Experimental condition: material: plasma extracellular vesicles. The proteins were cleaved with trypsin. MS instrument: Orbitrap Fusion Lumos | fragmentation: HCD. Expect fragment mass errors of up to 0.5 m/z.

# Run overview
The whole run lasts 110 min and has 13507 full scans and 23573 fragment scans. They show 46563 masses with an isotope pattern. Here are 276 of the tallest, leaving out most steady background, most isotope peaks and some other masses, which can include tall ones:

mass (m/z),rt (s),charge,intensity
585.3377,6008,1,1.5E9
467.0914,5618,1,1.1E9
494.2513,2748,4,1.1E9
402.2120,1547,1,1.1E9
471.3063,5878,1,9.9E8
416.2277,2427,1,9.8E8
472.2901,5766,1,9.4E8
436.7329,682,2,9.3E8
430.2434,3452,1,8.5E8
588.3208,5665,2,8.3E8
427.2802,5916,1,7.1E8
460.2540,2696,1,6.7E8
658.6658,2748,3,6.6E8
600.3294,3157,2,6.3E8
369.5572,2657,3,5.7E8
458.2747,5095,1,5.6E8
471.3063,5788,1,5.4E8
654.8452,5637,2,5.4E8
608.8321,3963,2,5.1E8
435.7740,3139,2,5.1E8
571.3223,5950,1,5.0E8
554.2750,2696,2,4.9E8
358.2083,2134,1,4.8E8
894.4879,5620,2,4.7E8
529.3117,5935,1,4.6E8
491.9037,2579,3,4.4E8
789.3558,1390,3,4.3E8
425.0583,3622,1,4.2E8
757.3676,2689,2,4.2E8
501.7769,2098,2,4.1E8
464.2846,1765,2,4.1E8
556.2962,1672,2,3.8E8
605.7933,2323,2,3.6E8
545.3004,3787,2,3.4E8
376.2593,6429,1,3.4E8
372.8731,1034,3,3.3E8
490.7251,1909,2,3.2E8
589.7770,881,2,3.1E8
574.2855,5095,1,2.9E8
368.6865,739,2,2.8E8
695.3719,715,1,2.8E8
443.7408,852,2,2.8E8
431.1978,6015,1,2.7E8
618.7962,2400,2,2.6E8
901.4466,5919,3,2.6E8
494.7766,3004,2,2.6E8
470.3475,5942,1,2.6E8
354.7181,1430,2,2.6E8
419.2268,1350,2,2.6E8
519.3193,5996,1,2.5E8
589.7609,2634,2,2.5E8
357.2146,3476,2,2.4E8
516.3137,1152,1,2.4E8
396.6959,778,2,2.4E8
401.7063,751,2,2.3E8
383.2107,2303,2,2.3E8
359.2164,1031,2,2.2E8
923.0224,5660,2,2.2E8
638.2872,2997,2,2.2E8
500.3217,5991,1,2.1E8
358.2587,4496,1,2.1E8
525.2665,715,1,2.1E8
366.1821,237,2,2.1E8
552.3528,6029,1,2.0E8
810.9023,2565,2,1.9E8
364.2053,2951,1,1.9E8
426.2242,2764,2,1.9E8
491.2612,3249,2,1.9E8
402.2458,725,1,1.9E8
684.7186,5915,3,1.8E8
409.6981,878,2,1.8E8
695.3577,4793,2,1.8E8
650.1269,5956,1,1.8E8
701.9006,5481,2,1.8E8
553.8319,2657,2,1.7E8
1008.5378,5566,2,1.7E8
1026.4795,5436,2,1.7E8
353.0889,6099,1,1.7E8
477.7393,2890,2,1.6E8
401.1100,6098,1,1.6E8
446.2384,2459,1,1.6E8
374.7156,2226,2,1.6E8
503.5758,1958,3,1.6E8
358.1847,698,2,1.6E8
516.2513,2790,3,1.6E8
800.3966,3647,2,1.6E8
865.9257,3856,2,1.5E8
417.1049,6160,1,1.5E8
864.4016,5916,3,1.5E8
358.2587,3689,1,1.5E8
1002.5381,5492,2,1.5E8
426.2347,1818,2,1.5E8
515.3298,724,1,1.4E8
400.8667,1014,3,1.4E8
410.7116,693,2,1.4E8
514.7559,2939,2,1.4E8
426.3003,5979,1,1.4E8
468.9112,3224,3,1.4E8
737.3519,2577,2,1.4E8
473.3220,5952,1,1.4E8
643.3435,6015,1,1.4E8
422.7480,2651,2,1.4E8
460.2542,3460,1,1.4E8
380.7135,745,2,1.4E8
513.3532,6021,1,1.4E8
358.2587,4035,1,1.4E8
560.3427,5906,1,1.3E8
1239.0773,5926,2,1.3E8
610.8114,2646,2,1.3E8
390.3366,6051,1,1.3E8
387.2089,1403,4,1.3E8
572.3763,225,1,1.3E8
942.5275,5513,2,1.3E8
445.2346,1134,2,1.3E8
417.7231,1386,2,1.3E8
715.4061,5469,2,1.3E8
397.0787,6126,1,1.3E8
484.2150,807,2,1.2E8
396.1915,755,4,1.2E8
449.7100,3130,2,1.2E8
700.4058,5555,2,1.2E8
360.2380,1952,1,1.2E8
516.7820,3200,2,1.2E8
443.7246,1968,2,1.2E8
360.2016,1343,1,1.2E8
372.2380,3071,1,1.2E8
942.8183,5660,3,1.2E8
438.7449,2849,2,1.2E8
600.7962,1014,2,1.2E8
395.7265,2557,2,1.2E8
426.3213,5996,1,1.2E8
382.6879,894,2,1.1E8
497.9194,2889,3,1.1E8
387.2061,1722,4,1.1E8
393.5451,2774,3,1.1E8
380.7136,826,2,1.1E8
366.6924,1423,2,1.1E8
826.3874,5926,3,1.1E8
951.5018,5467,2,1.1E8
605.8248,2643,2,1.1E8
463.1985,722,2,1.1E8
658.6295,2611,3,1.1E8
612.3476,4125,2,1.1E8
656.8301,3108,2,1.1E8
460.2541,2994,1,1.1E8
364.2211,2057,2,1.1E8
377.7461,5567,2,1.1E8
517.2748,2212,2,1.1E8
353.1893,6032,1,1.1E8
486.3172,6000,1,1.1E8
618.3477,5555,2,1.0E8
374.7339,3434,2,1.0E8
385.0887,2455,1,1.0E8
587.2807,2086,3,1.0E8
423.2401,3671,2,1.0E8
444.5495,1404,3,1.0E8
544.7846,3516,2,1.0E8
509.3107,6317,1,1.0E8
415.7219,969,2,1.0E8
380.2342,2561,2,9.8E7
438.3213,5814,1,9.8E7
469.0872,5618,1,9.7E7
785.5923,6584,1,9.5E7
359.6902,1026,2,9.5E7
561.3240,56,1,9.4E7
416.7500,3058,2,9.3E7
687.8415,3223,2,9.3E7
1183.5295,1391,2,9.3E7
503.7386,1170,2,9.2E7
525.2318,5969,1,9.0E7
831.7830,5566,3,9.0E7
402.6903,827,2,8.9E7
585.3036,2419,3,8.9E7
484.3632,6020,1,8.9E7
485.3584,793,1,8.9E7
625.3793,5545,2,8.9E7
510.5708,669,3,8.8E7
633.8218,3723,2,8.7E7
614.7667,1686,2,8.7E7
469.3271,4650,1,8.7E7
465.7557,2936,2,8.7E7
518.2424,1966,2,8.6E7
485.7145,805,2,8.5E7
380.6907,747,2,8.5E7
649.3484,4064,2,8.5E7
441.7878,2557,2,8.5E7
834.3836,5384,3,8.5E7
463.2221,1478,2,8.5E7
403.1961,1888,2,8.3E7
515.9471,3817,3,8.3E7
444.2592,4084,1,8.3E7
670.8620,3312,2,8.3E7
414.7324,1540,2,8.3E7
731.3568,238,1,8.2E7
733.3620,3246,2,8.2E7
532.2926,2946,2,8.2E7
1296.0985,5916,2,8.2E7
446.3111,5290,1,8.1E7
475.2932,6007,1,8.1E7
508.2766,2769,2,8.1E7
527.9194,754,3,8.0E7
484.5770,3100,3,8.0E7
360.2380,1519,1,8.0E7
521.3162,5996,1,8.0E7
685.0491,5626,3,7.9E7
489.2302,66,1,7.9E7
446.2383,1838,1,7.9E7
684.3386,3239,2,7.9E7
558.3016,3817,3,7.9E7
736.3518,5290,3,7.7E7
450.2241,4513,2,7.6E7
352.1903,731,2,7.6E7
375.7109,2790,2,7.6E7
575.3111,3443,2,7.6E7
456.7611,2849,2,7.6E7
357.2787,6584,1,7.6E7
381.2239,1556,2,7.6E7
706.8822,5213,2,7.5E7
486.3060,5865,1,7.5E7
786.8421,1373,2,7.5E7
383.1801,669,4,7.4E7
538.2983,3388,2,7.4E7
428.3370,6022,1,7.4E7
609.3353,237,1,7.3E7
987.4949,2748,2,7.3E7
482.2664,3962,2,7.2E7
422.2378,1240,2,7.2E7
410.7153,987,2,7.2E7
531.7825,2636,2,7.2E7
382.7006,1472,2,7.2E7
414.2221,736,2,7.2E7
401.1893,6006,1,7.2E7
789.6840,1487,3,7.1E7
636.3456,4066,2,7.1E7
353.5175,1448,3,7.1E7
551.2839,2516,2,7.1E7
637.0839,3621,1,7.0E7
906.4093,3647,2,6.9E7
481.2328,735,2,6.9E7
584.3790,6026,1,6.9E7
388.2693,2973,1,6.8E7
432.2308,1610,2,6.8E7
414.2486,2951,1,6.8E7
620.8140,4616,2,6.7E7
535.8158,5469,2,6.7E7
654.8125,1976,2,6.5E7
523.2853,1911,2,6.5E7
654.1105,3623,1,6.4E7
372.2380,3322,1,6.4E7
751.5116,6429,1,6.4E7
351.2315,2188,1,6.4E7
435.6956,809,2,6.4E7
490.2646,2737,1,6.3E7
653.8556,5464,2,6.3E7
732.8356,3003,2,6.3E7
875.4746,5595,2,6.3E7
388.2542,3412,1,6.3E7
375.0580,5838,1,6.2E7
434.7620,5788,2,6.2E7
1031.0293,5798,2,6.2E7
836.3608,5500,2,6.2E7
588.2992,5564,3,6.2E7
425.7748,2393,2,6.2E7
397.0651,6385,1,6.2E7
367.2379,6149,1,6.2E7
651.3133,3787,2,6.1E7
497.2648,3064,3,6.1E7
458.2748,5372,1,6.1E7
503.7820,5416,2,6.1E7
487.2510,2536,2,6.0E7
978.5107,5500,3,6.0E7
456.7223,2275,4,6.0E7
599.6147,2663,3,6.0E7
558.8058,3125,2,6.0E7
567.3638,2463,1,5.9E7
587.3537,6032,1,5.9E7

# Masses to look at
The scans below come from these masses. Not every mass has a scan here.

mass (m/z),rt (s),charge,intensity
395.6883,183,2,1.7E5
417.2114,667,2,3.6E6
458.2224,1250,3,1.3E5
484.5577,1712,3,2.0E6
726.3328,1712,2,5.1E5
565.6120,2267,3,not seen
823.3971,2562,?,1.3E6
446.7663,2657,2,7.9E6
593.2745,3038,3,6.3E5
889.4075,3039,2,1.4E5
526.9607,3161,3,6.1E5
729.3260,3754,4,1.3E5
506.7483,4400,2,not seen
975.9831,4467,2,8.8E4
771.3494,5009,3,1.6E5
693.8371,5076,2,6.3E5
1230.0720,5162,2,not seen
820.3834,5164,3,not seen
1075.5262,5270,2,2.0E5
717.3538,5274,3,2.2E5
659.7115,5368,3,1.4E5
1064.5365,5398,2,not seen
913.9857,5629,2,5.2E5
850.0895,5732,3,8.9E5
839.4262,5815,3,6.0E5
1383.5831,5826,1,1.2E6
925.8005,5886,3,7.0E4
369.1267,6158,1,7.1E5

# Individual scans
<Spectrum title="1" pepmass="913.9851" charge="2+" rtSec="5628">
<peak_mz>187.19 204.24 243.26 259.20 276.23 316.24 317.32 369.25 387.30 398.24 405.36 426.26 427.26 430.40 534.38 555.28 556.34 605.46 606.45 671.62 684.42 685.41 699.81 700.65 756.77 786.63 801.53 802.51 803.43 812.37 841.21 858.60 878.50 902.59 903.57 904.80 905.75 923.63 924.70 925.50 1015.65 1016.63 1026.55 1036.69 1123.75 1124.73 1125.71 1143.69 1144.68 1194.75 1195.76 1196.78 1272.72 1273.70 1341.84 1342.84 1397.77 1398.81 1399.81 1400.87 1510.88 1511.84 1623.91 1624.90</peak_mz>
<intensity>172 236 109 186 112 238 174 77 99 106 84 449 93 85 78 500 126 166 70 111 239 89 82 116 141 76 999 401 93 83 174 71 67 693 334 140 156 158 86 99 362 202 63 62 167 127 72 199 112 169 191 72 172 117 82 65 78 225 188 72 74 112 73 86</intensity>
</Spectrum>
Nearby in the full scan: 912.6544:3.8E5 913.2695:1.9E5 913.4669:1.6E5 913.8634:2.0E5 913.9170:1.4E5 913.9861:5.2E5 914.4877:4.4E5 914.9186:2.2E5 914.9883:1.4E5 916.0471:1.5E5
Proposed peptides: {"GEELGFASLHDLQLLGK": 0.99}
Labelled peaks:
* 204.24 = y(2)
* 317.32 = y(3)
* 430.40 = y(4)
* 786.63 = y(7)
* 923.63 = y(8)
* 1036.69 = y(9)
* 1123.75 = y(10)
* 1194.75 = y(11)
* 1341.84 = y(12)
* 1398.81 = y(13)
* 1511.84 = y(14)
* 756.77 = y(14)++
* 187.19 = b(2)
* 316.24 = b(3)
* 1397.77 = b(13)
* 1510.88 = b(14)
* 1623.91 = b(15)
* 841.21 = b(16)++
* 605.46 = a(6)
* 671.62 = y(6) or y(12)++
* 924.70 = y(8) isotope
* 1124.73 = y(10) isotope
* 1342.84 = y(12) isotope
* 1399.81 = y(13) isotope
* 1624.90 = b(15) isotope

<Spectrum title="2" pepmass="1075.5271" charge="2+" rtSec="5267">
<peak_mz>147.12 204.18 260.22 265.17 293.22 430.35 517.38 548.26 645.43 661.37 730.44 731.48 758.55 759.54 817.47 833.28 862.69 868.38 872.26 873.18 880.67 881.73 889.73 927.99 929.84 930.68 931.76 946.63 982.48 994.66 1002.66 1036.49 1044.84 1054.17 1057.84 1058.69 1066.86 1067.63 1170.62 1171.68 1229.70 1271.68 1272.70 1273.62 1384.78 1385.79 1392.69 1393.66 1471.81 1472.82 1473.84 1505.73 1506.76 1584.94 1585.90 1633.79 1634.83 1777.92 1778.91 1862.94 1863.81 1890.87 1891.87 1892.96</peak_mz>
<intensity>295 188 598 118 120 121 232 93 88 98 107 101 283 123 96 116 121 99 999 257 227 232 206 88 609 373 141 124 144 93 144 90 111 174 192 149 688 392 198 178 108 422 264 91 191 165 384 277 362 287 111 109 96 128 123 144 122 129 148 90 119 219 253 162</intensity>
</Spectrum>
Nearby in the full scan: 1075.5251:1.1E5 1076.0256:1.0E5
Proposed peptides: {"YEDGTLSLTSTSDLQSGIIK with a sodium ion in place of a proton (+21.982 Da) (unlocalised)": 0.90}
Labelled peaks:
* 147.12 = y(1)
* 260.22 = y(2)
* 430.35 = y(4)
* 517.38 = y(5)
* 645.43 = y(6)
* 758.55 = y(7)
* 982.48 = y(9)
* 1170.62 = y(11)
* 1271.68 = y(12)
* 1384.78 = y(13)
* 1471.81 = y(14)
* 1584.94 = y(15)
* 872.26 = y(17)++
* 929.84 = y(18)++
* 293.22 = b(2)
* 1392.69 = b(13)
* 1505.73 = b(14)
* 1633.79 = b(15)
* 1777.92 = b(17)
* 1890.87 = b(18)
* 548.26 = b(5)-H2O
* 661.37 = b(6)-H2O
* 265.17 = a(2)
* 1862.94 = a(18)
* 1066.86 = precursor-H2O++
* 759.54 = y(7) isotope
* 1171.68 = y(11) isotope
* 1272.70 = y(12) isotope
* 1385.79 = y(13) isotope
* 1393.66 = b(13) isotope
* 1472.82 = y(14) isotope
* 1506.76 = b(14) isotope
* 1585.90 = y(15) isotope
* 1634.83 = b(15) isotope
* 1778.91 = b(17) isotope
* 1891.87 = b(18) isotope

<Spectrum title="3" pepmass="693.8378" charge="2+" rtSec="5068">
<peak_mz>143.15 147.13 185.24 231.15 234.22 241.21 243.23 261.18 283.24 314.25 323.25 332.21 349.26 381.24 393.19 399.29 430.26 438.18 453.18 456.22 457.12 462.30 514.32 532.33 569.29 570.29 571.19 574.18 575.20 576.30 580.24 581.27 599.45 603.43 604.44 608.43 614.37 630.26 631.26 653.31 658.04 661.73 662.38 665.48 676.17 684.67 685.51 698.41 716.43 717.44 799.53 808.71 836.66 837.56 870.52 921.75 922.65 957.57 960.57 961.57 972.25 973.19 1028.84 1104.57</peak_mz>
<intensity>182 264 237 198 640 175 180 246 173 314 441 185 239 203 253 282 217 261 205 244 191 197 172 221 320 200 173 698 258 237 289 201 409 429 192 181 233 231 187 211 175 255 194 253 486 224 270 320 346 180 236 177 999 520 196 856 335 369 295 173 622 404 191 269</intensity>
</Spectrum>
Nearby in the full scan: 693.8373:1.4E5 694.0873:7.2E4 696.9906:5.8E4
Proposed peptides: {"GPQM(+15.99)SATVHLDSK": 0.99}
Labelled peaks:
* 147.13 = y(1)
* 234.22 = y(2)
* 349.26 = y(3)
* 462.30 = y(4)
* 599.45 = y(5)
* 698.41 = y(6)
* 799.53 = y(7)
* 870.52 = y(8)
* 957.57 = y(9)
* 1104.57 = y(10)
* 665.48 = y(12)++
* 283.24 = b(3)
* 430.26 = b(4)
* 332.21 = y(3)-NH3

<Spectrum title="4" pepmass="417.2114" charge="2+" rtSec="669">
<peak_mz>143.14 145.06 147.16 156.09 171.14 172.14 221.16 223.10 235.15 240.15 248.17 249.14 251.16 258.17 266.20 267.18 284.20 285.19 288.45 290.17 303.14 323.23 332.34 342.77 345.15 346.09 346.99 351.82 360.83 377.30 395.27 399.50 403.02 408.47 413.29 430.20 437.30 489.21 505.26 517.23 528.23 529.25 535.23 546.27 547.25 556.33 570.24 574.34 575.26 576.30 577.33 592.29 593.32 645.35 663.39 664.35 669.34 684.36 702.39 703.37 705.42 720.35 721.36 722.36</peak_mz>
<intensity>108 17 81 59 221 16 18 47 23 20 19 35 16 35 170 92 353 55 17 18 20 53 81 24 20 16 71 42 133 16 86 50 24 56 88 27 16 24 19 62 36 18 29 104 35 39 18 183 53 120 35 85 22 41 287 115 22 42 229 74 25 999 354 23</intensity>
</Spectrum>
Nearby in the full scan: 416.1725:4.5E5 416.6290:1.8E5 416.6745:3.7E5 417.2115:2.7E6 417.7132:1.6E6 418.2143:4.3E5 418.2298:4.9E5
Proposed peptides: {"LGSYEHK": 0.99}
Labelled peaks:
* 147.16 = y(1)
* 284.20 = y(2)
* 413.29 = y(3)
* 576.30 = y(4)
* 663.39 = y(5)
* 332.34 = y(5)++
* 720.35 = y(6)
* 360.83 = y(6)++
* 171.14 = b(2)
* 258.17 = b(3)
* 266.20 = y(2)-H2O
* 395.27 = y(3)-H2O
* 645.35 = y(5)-H2O
* 702.39 = y(6)-H2O
* 669.34 = b(6)-H2O
* 143.14 = a(2)
* 577.33 = y(4) isotope
* 664.35 = y(5) isotope
* 721.36 = y(6) isotope

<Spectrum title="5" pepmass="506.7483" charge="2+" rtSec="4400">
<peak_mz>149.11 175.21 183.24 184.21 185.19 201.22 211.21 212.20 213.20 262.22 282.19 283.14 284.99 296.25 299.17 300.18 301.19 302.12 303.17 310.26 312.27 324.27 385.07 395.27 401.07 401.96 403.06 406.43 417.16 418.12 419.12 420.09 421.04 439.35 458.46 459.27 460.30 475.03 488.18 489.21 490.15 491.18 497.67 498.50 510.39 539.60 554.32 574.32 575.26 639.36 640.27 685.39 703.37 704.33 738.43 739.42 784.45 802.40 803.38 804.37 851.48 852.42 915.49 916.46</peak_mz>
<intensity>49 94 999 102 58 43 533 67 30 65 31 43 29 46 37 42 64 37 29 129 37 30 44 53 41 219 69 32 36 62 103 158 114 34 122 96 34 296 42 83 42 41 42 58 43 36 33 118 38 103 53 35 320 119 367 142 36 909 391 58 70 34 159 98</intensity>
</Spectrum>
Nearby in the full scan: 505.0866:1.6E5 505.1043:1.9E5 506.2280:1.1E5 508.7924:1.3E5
Proposed peptides: {"PIVEDM(+15.99)HR": 0.99}
Labelled peaks:
* 175.21 = y(1)
* 312.27 = y(2)
* 459.27 = y(3)
* 574.32 = y(4)
* 703.37 = y(5)
* 802.40 = y(6)
* 401.96 = y(6)++
* 915.49 = y(7)
* 458.46 = y(7)++
* 211.21 = b(2)
* 310.26 = b(3)
* 439.35 = b(4)
* 554.32 = b(5)
* 685.39 = y(5)-H2O
* 784.45 = y(6)-H2O
* 183.24 = a(2)
* 282.19 = a(3)
* 460.30 = y(3) isotope
* 575.26 = y(4) isotope
* 704.33 = y(5) isotope
* 803.38 = y(6) isotope
* 916.46 = y(7) isotope

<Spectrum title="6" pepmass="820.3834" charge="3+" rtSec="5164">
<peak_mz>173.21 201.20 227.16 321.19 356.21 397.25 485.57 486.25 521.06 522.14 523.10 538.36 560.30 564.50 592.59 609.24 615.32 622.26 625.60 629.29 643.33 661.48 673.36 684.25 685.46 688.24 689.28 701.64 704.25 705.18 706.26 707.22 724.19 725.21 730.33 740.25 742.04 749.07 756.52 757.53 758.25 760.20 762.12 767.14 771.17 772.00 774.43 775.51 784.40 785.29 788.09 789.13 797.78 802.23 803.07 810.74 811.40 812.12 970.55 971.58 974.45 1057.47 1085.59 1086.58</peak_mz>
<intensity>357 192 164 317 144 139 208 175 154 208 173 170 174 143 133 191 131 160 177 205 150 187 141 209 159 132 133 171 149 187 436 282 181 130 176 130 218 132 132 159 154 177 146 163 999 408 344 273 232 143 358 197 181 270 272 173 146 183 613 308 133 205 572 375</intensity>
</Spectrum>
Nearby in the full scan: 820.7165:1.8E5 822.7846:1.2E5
Proposed peptides: {"SLPEESGEETDTVDPVTLYSYK": 0.90}
Labelled peaks:
* 397.25 = y(3)
* 560.30 = y(4)
* 673.36 = y(5)
* 774.43 = y(6)
* 970.55 = y(8)
* 1085.59 = y(9)
* 201.20 = b(2)
* 538.36 = b(5)-H2O
* 811.40 = b(8)-H2O
* 173.21 = a(2)
* 643.33 = b(6) or y(11)++
* 971.58 = y(8) isotope
* 1086.58 = y(9) isotope

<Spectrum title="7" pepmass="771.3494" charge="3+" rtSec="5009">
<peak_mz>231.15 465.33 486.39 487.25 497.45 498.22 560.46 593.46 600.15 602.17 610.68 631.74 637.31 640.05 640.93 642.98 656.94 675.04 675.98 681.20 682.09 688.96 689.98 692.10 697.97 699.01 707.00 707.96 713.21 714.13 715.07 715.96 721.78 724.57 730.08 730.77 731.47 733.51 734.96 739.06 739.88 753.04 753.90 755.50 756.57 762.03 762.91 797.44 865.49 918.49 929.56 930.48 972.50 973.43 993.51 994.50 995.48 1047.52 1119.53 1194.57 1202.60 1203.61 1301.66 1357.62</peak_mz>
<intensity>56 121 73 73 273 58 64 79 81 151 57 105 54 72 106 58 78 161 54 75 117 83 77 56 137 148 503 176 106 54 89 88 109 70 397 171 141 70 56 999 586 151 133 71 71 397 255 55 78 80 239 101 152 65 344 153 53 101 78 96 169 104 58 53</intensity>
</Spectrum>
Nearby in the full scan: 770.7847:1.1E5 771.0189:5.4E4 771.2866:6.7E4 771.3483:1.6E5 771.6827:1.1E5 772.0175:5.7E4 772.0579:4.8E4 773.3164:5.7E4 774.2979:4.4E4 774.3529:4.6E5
Proposed peptides: {"DSFHLDEQFTVPVEM(+31.99)MQAR": 0.50, "DSFHLDEQFTVPVEMM(+31.99)QAR": 0.40}
Labelled peaks for the first candidate:
* 797.44 = y(6)
* 993.51 = y(8)
* 497.45 = y(8)++
* 734.96 = y(12)++
* 600.15 = b(5)
* 715.07 = b(6)
* 972.50 = b(8)
* 1119.53 = b(9)
* 560.46 = b(9)++
* 610.68 = b(10)++
* 1202.60 = b(10)-H2O
* 1301.66 = b(11)-H2O
* 973.43 = b(8) isotope
* 994.50 = y(8) isotope
* 1203.61 = b(10)-H2O isotope

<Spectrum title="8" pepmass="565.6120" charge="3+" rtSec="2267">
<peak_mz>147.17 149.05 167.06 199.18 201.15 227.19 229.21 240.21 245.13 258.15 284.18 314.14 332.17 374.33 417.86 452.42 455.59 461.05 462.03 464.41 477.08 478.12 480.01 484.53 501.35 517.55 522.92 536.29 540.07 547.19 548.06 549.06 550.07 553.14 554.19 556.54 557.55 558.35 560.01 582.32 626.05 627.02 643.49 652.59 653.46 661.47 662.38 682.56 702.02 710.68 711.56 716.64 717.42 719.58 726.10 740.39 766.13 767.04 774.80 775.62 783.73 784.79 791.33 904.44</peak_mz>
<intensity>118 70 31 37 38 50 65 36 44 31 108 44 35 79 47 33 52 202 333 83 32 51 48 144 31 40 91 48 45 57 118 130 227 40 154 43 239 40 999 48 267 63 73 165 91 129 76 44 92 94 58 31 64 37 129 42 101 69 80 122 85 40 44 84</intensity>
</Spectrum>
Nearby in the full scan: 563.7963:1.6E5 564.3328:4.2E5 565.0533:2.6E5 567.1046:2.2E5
Proposed peptides: {"EDSLHWQRPGDVQK": 0.99}
Labelled peaks:
* 147.17 = y(1)
* 374.33 = y(3)
* 643.49 = y(6)
* 464.41 = y(8)++
* 557.55 = y(9)++
* 626.05 = y(10)++
* 682.56 = y(11)++
* 726.10 = y(12)++
* 484.53 = y(12)+++
* 783.73 = y(13)++
* 522.92 = y(13)+++
* 245.13 = b(2)
* 332.17 = b(3)
* 582.32 = b(5)
* 661.47 = b(11)++
* 710.68 = b(12)++
* 258.15 = y(2)-NH3
* 314.14 = b(3)-H2O
* 652.59 = b(11)-H2O++
* 702.02 = b(12)-H2O++
* 766.13 = b(13)-H2O++
* 554.19 = a(5)
* 560.01 = precursor-H2O+++

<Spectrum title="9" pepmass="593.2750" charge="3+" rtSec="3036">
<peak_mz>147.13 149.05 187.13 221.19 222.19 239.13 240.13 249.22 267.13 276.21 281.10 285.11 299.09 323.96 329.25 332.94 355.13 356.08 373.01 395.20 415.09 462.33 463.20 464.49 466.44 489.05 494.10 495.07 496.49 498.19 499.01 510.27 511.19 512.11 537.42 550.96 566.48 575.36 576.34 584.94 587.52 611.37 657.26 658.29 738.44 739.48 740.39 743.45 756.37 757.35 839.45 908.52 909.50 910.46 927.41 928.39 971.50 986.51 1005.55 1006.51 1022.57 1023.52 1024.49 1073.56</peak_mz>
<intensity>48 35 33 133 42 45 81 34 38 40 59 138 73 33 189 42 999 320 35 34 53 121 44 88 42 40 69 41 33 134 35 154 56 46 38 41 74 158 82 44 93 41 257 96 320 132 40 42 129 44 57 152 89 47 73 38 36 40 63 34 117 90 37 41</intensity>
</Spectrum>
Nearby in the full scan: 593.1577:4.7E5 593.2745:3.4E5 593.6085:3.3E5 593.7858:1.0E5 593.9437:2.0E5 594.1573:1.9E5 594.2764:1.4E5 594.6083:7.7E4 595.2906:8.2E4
Proposed peptides: {"HEQDM(+15.99)VNGIM(+31.99)LSVEK": 0.90}
Labelled peaks:
* 147.13 = y(1)
* 276.21 = y(2)
* 462.33 = y(4)
* 575.36 = y(5)
* 738.44 = y(6)
* 908.52 = y(8)
* 1022.57 = y(9)
* 267.13 = b(2)
* 395.20 = b(3)
* 510.27 = b(4)
* 657.26 = b(5)
* 329.25 = b(5)++
* 927.41 = b(8)
* 464.49 = b(8)++
* 1005.55 = y(9)-NH3
* 249.22 = b(2)-H2O
* 239.13 = a(2)
* 756.37 = b(6) or y(13)++
* 587.52 = precursor-H2O+++
* 463.20 = y(4) isotope
* 511.19 = b(4) isotope
* 658.29 = b(5) isotope
* 739.48 = y(6) isotope
* 909.50 = y(8) isotope
* 928.39 = b(8) isotope
* 1006.51 = y(9)-NH3 isotope
* 1023.52 = y(9) isotope

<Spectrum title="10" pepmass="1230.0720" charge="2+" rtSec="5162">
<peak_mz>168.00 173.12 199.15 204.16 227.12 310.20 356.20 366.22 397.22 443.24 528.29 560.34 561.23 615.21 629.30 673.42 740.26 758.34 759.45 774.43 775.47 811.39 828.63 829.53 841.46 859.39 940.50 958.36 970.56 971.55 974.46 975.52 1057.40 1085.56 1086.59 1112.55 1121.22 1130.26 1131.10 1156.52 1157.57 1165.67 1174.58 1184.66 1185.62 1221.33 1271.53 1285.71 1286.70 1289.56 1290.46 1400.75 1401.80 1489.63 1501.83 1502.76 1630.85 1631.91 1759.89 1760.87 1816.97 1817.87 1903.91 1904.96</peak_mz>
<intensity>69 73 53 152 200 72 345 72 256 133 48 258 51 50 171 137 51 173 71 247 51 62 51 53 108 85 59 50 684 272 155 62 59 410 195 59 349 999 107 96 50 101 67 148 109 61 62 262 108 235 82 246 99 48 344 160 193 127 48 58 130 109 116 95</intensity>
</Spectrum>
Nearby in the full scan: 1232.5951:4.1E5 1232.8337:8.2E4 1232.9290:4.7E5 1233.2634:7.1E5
Same neutral mass as scan 6, at another charge and at about the same time. The peaks in common include that scan's y(3), y(4), y(5), y(6), y(8) and y(9).
Proposed peptides: {"SLPEESGEETDTVDPVTLYSYK": 0.99}
Labelled peaks:
* 310.20 = y(2)
* 397.22 = y(3)
* 560.34 = y(4)
* 673.42 = y(5)
* 774.43 = y(6)
* 970.56 = y(8)
* 1085.56 = y(9)
* 1184.66 = y(10)
* 1285.71 = y(11)
* 1400.75 = y(12)
* 1501.83 = y(13)
* 1630.85 = y(14)
* 1759.89 = y(15)
* 1816.97 = y(16)
* 1903.91 = y(17)
* 1130.26 = y(20)++
* 829.53 = b(8)
* 958.36 = b(9)
* 1174.58 = b(11)
* 1489.63 = b(14)
* 1121.22 = y(20)-H2O++
* 811.39 = b(8)-H2O
* 940.50 = b(9)-H2O
* 1156.52 = b(11)-H2O
* 173.12 = a(2)
* 528.29 = a(5)
* 615.21 = a(6)
* 1221.33 = precursor-H2O++
* 561.23 = y(4) isotope
* 775.47 = y(6) isotope
* 971.55 = y(8) isotope
* 1086.59 = y(9) isotope
* 1157.57 = b(11)-H2O isotope
* 1185.62 = y(10) isotope
* 1286.70 = y(11) isotope
* 1401.80 = y(12) isotope
* 1502.76 = y(13) isotope
* 1631.91 = y(14) isotope
* 1760.87 = y(15) isotope
* 1817.87 = y(16) isotope
* 1904.96 = y(17) isotope

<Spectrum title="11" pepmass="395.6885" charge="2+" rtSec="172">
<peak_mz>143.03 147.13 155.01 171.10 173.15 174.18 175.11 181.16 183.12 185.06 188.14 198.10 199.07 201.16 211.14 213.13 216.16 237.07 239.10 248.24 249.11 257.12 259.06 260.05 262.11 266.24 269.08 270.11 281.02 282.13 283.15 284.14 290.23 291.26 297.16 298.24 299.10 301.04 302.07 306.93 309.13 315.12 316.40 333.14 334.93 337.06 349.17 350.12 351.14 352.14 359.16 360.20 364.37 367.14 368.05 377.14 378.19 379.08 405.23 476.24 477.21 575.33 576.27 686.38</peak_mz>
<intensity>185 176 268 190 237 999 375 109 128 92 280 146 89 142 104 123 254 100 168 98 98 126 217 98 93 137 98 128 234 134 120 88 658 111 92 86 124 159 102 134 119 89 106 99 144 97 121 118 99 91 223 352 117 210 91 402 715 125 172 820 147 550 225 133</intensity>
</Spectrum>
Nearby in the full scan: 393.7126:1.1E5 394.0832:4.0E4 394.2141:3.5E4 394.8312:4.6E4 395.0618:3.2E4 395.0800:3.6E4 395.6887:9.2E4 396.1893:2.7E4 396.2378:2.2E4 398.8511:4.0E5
Proposed peptides: {"NTVADDR": 0.98}
Labelled peaks:
* 290.23 = y(2)
* 405.23 = y(3)
* 476.24 = y(4)
* 575.33 = y(5)
* 216.16 = b(2)
* 315.12 = b(3)
* 198.10 = b(2)-H2O
* 297.16 = b(3)-H2O
* 188.14 = a(2)
* 477.21 = y(4) isotope
* 576.27 = y(5) isotope

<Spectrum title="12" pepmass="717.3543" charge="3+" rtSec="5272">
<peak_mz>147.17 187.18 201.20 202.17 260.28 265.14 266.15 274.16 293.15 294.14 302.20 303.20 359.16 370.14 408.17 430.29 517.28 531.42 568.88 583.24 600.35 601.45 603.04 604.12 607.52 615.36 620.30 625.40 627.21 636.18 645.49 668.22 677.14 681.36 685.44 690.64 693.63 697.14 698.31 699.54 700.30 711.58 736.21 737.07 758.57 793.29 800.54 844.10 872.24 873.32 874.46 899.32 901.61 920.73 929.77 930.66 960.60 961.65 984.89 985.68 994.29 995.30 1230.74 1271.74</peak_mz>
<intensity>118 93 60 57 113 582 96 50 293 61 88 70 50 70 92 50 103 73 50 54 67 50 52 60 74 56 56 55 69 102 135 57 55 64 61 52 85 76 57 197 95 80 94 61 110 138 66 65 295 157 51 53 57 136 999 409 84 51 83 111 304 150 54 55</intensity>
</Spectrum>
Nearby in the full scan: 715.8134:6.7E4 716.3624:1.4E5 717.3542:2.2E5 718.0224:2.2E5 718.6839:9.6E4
Proposed peptides: no peptide assigned

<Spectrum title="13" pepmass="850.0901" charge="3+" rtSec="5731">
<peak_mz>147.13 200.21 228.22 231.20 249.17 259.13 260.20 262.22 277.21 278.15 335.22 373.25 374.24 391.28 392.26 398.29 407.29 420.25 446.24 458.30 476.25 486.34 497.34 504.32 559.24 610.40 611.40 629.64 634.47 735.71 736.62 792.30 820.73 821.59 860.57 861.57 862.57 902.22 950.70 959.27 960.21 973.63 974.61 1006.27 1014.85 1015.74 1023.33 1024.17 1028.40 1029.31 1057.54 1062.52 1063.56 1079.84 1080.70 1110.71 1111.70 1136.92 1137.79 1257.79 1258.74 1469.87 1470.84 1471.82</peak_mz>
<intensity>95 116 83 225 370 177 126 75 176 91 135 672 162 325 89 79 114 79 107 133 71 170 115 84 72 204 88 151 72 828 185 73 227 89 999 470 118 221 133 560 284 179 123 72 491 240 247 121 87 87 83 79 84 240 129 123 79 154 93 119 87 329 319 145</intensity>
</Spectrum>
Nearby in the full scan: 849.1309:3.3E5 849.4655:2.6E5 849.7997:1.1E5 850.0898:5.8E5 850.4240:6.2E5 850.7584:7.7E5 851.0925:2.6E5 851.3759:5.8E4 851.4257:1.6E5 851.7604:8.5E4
Proposed peptides: {"EFNLQNM(+31.99)GLPDFHIPENLFLK": 0.85}
Labelled peaks:
* 147.13 = y(1)
* 407.29 = y(3)
* 634.47 = y(5)
* 860.57 = y(7)
* 973.63 = y(8)
* 1110.71 = y(9)
* 1257.79 = y(10)
* 629.64 = y(10)++
* 420.25 = y(10)+++
* 458.30 = y(11)+++
* 1469.87 = y(12)
* 735.71 = y(12)++
* 792.30 = y(13)++
* 820.73 = y(14)++
* 902.22 = y(15)++
* 959.27 = y(16)++
* 1023.33 = y(17)++
* 1079.84 = y(18)++
* 1136.92 = y(19)++
* 277.21 = b(2)
* 391.28 = b(3)
* 504.32 = b(4)
* 1014.85 = b(17)++
* 259.13 = b(2)-H2O
* 373.25 = b(3)-H2O
* 486.34 = b(4)-H2O
* 1006.27 = b(17)-H2O++
* 249.17 = a(2)
* 476.25 = a(4)
* 392.26 = b(3) isotope
* 861.57 = y(7) isotope
* 974.61 = y(8) isotope
* 1111.70 = y(9) isotope
* 1258.74 = y(10) isotope
* 1470.84 = y(12) isotope

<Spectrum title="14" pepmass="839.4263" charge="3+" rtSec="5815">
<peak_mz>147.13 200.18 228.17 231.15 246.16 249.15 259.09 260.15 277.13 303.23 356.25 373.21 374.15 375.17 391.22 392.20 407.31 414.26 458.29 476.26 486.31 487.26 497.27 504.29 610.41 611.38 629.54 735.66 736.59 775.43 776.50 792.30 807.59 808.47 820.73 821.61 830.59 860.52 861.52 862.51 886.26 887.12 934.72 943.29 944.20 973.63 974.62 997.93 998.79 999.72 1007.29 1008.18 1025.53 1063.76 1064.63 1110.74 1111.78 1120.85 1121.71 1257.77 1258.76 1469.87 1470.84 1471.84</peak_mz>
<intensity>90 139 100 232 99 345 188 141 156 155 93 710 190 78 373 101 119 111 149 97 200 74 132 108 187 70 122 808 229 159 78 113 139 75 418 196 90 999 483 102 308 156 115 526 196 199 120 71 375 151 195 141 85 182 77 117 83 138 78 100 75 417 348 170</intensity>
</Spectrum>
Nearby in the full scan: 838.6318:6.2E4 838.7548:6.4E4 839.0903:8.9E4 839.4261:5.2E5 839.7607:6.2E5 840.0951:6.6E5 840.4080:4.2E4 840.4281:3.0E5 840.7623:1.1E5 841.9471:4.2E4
Against scan 13, the neutral mass is about 31.99 Da lighter. The peaks in common include that scan's y(8), y(9), y(10), y(10)++, y(12), y(12)++, y(13)++ and y(14)++. Moved by the same mass, divided by the ion's charge: scan 13's y(15)++ to 886.26, y(16)++ to 943.29, y(17)++ to 1007.29, y(18)++ to 1063.76, y(19)++ to 1120.85.
Proposed peptides: {"EFNLQNMGLPDFHIPENLFLK": 0.99}
Labelled peaks:
* 147.13 = y(1)
* 407.31 = y(3)
* 860.52 = y(7)
* 973.63 = y(8)
* 1110.74 = y(9)
* 1257.77 = y(10)
* 629.54 = y(10)++
* 1469.87 = y(12)
* 735.66 = y(12)++
* 792.30 = y(13)++
* 820.73 = y(14)++
* 886.26 = y(15)++
* 943.29 = y(16)++
* 1007.29 = y(17)++
* 1063.76 = y(18)++
* 1120.85 = y(19)++
* 277.13 = b(2)
* 391.22 = b(3)
* 504.29 = b(4)
* 997.93 = y(17)-H2O++
* 259.09 = b(2)-H2O
* 373.21 = b(3)-H2O
* 486.31 = b(4)-H2O
* 249.15 = a(2)
* 476.26 = a(4)
* 374.15 = b(3)-H2O isotope
* 392.20 = b(3) isotope
* 861.52 = y(7) isotope
* 974.62 = y(8) isotope
* 1111.78 = y(9) isotope
* 1258.76 = y(10) isotope
* 1470.84 = y(12) isotope

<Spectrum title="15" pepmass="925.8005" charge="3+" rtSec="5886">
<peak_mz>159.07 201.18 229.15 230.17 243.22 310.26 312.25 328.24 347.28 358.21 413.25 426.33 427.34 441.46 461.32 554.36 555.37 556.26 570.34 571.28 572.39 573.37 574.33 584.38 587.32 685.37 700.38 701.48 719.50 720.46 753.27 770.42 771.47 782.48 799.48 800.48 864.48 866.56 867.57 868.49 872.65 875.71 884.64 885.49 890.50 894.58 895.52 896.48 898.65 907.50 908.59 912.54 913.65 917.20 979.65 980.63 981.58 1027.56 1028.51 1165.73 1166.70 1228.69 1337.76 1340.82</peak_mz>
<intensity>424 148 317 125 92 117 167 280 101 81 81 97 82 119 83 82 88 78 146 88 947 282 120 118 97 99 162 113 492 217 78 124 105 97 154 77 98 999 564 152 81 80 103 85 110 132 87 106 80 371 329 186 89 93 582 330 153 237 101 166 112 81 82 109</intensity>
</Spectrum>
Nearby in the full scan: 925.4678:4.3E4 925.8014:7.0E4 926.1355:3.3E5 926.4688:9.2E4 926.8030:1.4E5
Proposed peptides: {"EVVLEDNLDPVDTGNWLFFPGATVK": 0.99}
Labelled peaks:
* 347.28 = y(3)
* 572.39 = y(6)
* 719.50 = y(7)
* 866.56 = y(8)
* 979.65 = y(9)
* 1165.73 = y(10)
* 229.15 = b(2)
* 328.24 = b(3)
* 441.46 = b(4)
* 570.34 = b(5)
* 685.37 = b(6)
* 799.48 = b(7)
* 912.54 = b(8)
* 1027.56 = b(9)
* 554.36 = y(6)-H2O
* 555.37 = y(6)-NH3
* 310.26 = b(3)-H2O
* 782.48 = b(7)-NH3
* 894.58 = b(8)-H2O
* 201.18 = a(2)
* 159.07 = imm W
* 573.37 = y(6) isotope
* 800.48 = b(7) isotope
* 867.57 = y(8) isotope
* 913.65 = b(8) isotope
* 980.63 = y(9) isotope
* 1028.51 = b(9) isotope
* 1166.70 = y(10) isotope

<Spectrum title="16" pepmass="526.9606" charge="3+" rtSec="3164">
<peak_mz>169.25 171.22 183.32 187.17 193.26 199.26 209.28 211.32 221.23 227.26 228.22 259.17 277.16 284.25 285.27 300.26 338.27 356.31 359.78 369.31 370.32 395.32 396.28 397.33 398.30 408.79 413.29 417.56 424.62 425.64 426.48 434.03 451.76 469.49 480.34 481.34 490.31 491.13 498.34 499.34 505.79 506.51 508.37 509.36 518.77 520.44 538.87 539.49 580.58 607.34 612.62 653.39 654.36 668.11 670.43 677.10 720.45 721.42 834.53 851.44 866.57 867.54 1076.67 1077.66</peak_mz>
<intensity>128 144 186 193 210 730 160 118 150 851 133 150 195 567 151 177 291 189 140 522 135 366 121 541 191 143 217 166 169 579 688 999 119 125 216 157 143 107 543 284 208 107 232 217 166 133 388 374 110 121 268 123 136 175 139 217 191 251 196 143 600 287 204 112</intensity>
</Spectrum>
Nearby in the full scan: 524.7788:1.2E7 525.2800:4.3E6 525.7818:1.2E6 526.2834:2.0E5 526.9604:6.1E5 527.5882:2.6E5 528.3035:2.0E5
Proposed peptides: {"LLEM(+15.99)PLPVTHSAVR": 0.99}
Labelled peaks:
* 670.43 = y(6)
* 866.57 = y(8)
* 434.03 = y(8)++
* 490.31 = y(9)++
* 1076.67 = y(10)
* 538.87 = y(10)++
* 359.78 = y(10)+++
* 612.62 = y(11)++
* 408.79 = y(11)+++
* 677.10 = y(12)++
* 451.76 = y(12)+++
* 227.26 = b(2)
* 356.31 = b(3)
* 505.79 = b(9)++
* 338.27 = b(3)-H2O
* 199.26 = a(2)
* 653.39 = b(12)++ or y(6)-NH3
* 867.54 = y(8) isotope
* 1077.66 = y(10) isotope

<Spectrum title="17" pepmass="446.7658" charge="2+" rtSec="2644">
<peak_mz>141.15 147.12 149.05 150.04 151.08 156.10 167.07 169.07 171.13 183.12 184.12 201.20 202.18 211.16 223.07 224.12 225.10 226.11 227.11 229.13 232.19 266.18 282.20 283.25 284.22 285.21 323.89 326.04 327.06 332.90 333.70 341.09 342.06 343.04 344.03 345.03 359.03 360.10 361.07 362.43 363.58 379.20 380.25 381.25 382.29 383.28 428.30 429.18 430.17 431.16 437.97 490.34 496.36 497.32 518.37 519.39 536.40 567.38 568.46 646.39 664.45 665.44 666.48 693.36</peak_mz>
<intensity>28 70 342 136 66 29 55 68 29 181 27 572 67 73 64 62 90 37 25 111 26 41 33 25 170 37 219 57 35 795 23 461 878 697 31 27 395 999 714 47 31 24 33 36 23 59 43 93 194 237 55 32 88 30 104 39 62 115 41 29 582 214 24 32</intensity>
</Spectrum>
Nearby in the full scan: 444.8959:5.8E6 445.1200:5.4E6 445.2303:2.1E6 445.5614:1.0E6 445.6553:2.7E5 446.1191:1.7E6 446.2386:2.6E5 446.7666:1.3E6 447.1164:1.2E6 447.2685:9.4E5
Proposed peptides: {"EVPALVHK": 0.99}
Labelled peaks:
* 147.12 = y(1)
* 284.22 = y(2)
* 383.28 = y(3)
* 496.36 = y(4)
* 567.38 = y(5)
* 664.45 = y(6)
* 332.90 = y(6)++
* 229.13 = b(2)
* 266.18 = y(2)-H2O
* 211.16 = b(2)-H2O
* 379.20 = b(4)-H2O
* 201.20 = a(2)
* 497.32 = y(4) isotope
* 568.46 = y(5) isotope
* 665.44 = y(6) isotope

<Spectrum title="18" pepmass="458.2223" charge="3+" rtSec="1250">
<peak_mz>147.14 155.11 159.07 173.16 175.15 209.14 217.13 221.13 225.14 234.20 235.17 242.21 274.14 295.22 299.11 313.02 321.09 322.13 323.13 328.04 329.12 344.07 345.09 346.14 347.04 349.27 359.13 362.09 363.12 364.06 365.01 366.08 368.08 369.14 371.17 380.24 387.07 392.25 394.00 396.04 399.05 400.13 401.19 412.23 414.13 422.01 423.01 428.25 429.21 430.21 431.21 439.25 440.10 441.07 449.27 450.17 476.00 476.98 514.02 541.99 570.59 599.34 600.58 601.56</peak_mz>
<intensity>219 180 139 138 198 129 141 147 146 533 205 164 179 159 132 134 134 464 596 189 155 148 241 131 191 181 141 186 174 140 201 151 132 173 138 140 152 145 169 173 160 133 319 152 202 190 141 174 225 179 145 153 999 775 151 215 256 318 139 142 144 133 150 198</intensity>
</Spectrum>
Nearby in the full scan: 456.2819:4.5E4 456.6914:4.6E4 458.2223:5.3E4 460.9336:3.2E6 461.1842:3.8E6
Proposed peptides: {"GPQM(+15.99)SASVHLDSK": 0.25}
Labelled peaks:
* 147.14 = y(1)
* 234.20 = y(2)
* 349.27 = y(3)
* 599.34 = y(5)
* 155.11 = b(2)
* 217.13 = y(2)-NH3
* 412.23 = b(4)-H2O

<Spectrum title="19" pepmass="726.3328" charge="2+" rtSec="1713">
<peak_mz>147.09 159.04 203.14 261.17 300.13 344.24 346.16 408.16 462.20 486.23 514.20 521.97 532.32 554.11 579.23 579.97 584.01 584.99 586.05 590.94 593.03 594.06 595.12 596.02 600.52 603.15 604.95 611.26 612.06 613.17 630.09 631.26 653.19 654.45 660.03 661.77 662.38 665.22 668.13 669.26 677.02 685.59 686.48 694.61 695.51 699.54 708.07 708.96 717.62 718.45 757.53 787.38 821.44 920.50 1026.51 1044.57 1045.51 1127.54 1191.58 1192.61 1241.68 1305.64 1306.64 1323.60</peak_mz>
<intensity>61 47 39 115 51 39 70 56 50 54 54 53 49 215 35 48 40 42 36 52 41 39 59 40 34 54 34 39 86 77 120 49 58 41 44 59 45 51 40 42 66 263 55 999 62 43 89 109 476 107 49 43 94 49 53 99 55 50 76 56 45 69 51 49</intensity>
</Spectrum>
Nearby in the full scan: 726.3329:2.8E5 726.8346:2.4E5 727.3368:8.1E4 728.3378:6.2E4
Proposed peptides: {"ETDWVRQEM(+15.99)NK": 0.99}
Labelled peaks:
* 147.09 = y(1)
* 261.17 = y(2)
* 408.16 = y(3)
* 821.44 = y(6)
* 920.50 = y(7)
* 554.11 = y(8)++
* 346.16 = b(3)
* 532.32 = b(4)
* 631.26 = b(5)
* 787.38 = b(6)
* 1044.57 = b(8)
* 1191.58 = b(9)
* 514.20 = b(4)-H2O
* 1026.51 = b(8)-H2O
* 203.14 = a(2)
* 717.62 = precursor-H2O++
* 159.04 = imm W
* 1045.51 = b(8) isotope
* 1192.61 = b(9) isotope

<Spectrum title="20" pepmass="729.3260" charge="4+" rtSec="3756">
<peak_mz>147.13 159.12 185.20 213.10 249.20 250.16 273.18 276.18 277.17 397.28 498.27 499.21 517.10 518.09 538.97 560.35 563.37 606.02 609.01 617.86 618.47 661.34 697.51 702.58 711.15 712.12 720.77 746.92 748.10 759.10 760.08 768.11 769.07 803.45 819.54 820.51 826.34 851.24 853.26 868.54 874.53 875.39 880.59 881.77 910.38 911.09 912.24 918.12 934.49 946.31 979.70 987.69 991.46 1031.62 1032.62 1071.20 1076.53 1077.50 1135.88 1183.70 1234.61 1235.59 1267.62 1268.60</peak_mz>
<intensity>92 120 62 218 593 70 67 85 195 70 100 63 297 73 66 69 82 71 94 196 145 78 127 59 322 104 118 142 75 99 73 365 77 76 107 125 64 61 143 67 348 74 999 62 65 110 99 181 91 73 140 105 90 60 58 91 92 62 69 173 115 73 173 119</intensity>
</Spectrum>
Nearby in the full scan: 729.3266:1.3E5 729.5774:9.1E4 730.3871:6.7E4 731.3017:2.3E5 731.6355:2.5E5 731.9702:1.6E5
Proposed peptides: {"YLSGSHESYADGINWGTGQGHHYSYK": 0.99}
Labelled peaks:
* 147.13 = y(1)
* 397.28 = y(3)
* 560.35 = y(4)
* 697.51 = y(5)
* 1076.53 = y(9)
* 538.97 = y(9)++
* 1234.61 = y(11)
* 617.86 = y(11)++
* 711.15 = y(12)++
* 768.11 = y(13)++
* 853.26 = y(15)++
* 910.38 = y(16)++
* 946.31 = y(17)++
* 1071.20 = y(19)++
* 1135.88 = y(20)++
* 851.24 = y(23)+++
* 277.17 = b(2)
* 606.02 = b(11)++
* 1267.62 = b(12)
* 759.10 = y(13)-H2O++
* 249.20 = a(2)
* 159.12 = imm W
* 1235.59 = y(11) isotope
* 1268.60 = b(12) isotope

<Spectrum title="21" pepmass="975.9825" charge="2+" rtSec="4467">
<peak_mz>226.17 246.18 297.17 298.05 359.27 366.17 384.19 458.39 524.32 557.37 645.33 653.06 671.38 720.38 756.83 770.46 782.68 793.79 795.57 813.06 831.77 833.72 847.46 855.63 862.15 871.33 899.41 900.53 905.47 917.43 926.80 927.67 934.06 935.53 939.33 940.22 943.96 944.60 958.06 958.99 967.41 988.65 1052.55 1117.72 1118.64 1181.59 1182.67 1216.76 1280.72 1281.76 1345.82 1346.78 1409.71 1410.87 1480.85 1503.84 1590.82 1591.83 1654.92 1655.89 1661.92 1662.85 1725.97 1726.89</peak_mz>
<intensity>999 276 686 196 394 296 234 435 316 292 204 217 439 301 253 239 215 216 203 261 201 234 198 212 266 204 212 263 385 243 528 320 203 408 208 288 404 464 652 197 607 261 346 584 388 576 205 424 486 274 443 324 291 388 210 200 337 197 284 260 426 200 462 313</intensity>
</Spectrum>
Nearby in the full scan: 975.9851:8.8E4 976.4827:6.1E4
Proposed peptides: {"PQASSAEVEM(+15.99)NAYVVLAR": 0.99}
Labelled peaks:
* 246.18 = y(2)
* 359.27 = y(3)
* 458.39 = y(4)
* 557.37 = y(5)
* 720.38 = y(6)
* 905.47 = y(8)
* 1052.55 = y(9)
* 1181.59 = y(10)
* 1280.72 = y(11)
* 1409.71 = y(12)
* 1480.85 = y(13)
* 1654.92 = y(15)
* 1725.97 = y(16)
* 226.17 = b(2)
* 297.17 = b(3)
* 384.19 = b(4)
* 671.38 = b(7)
* 770.46 = b(8)
* 899.41 = b(9)
* 366.17 = b(4)-H2O
* 524.32 = b(6)-H2O
* 967.41 = precursor-H2O++
* 1182.67 = y(10) isotope
* 1281.76 = y(11) isotope
* 1655.89 = y(15) isotope
* 1726.89 = y(16) isotope

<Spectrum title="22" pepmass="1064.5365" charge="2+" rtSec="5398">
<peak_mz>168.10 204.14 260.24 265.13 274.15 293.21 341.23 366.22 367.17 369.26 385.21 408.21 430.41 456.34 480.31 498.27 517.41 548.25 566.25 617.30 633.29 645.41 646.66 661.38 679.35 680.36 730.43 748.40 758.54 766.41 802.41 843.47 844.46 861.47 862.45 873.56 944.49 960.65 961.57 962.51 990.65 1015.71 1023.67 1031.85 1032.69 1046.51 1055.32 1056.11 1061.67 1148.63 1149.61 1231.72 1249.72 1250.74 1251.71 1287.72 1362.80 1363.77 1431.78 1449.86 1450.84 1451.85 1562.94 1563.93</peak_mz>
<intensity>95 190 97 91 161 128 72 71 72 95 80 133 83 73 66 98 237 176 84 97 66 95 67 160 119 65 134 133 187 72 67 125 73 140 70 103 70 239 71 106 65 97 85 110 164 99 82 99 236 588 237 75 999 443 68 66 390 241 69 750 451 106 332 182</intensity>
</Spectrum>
Against scan 2, this peptide measures about 21.98 Da lighter. The peaks in common include that scan's b(2), y(2), y(4), y(5), y(6) and y(7). Moved by the same mass: that scan's y(9) to 960.65, y(11) to 1148.63, y(12) to 1249.72, y(13) to 1362.80, y(14) to 1449.86.
Proposed peptides: {"YEDGTLSLTSTSDLQSGIIK": 0.99}
Labelled peaks:
* 260.24 = y(2)
* 430.41 = y(4)
* 517.41 = y(5)
* 645.41 = y(6)
* 758.54 = y(7)
* 873.56 = y(8)
* 960.65 = y(9)
* 1061.67 = y(10)
* 1148.63 = y(11)
* 1249.72 = y(12)
* 1362.80 = y(13)
* 1449.86 = y(14)
* 1562.94 = y(15)
* 293.21 = b(2)
* 408.21 = b(3)
* 566.25 = b(5)
* 679.35 = b(6)
* 766.41 = b(7)
* 1231.72 = y(12)-H2O
* 1431.78 = y(14)-H2O
* 548.25 = b(5)-H2O
* 661.38 = b(6)-H2O
* 748.40 = b(7)-H2O
* 861.47 = b(8)-H2O
* 962.51 = b(9)-H2O
* 265.13 = a(2)
* 680.36 = b(6) isotope
* 961.57 = y(9) isotope
* 1149.61 = y(11) isotope
* 1250.74 = y(12) isotope
* 1363.77 = y(13) isotope
* 1450.84 = y(14) isotope
* 1563.93 = y(15) isotope

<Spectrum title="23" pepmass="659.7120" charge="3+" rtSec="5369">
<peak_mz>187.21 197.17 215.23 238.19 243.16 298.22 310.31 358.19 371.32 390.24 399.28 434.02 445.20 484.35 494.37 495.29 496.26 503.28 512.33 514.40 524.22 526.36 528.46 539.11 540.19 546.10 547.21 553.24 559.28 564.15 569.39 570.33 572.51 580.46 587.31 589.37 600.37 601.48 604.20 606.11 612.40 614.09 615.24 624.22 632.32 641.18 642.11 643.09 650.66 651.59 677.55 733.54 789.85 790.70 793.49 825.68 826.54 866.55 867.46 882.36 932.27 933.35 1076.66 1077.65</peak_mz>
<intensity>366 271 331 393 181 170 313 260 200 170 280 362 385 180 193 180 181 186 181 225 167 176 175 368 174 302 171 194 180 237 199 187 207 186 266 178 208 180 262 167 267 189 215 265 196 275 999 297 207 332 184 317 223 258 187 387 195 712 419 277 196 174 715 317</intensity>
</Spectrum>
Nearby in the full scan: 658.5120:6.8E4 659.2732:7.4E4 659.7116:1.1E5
Against scan 16, the neutral mass is about 398.25 Da heavier. The peaks in common include scan 16's y(8), y(8)++, y(10), y(10)++ and y(11)++.
Proposed peptides: {"ITIALLEM(+15.99)PLPVTHSAVR": 0.99}
Labelled peaks:
* 569.39 = y(5)
* 866.55 = y(8)
* 434.02 = y(8)++
* 1076.66 = y(10)
* 539.11 = y(10)++
* 612.40 = y(11)++
* 733.54 = y(13)++
* 789.85 = y(14)++
* 825.68 = y(15)++
* 882.36 = y(16)++
* 215.23 = b(2)
* 399.28 = b(4)
* 512.33 = b(5)
* 197.17 = b(2)-H2O
* 310.31 = b(3)-H2O
* 494.37 = b(5)-H2O
* 187.21 = a(2)
* 867.46 = y(8) isotope
* 1077.65 = y(10) isotope

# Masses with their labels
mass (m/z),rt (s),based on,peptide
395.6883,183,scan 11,NTVADDR
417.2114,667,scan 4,LGSYEHK
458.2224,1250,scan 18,GPQM(+15.99)SASVHLDSK (only a guess)
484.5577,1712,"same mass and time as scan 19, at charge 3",ETDWVRQEM(+15.99)NK
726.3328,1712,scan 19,ETDWVRQEM(+15.99)NK
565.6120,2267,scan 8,EDSLHWQRPGDVQK
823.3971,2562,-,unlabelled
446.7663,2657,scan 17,EVPALVHK
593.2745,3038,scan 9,HEQDM(+15.99)VNGIM(+31.99)LSVEK
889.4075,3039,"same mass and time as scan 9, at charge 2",HEQDM(+15.99)VNGIM(+31.99)LSVEK
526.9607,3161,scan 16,LLEM(+15.99)PLPVTHSAVR
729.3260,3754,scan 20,YLSGSHESYADGINWGTGQGHHYSYK
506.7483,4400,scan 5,PIVEDM(+15.99)HR
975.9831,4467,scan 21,PQASSAEVEM(+15.99)NAYVVLAR
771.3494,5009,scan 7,DSFHLDEQFTVPVEM(+31.99)MQAR (site uncertain)
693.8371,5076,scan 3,GPQM(+15.99)SATVHLDSK
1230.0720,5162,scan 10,SLPEESGEETDTVDPVTLYSYK
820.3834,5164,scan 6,SLPEESGEETDTVDPVTLYSYK
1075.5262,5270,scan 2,"YEDGTLSLTSTSDLQSGIIK and a sodium ion in place of a proton (+21.982 Da), position not fixed by the fragments"
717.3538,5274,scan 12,unlabelled
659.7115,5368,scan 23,ITIALLEM(+15.99)PLPVTHSAVR
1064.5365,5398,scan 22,YEDGTLSLTSTSDLQSGIIK
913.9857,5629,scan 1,GEELGFASLHDLQLLGK
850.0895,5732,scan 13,EFNLQNM(+31.99)GLPDFHIPENLFLK
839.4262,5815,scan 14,EFNLQNMGLPDFHIPENLFLK
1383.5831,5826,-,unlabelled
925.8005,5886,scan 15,EVVLEDNLDPVDTGNWLFFPGATVK
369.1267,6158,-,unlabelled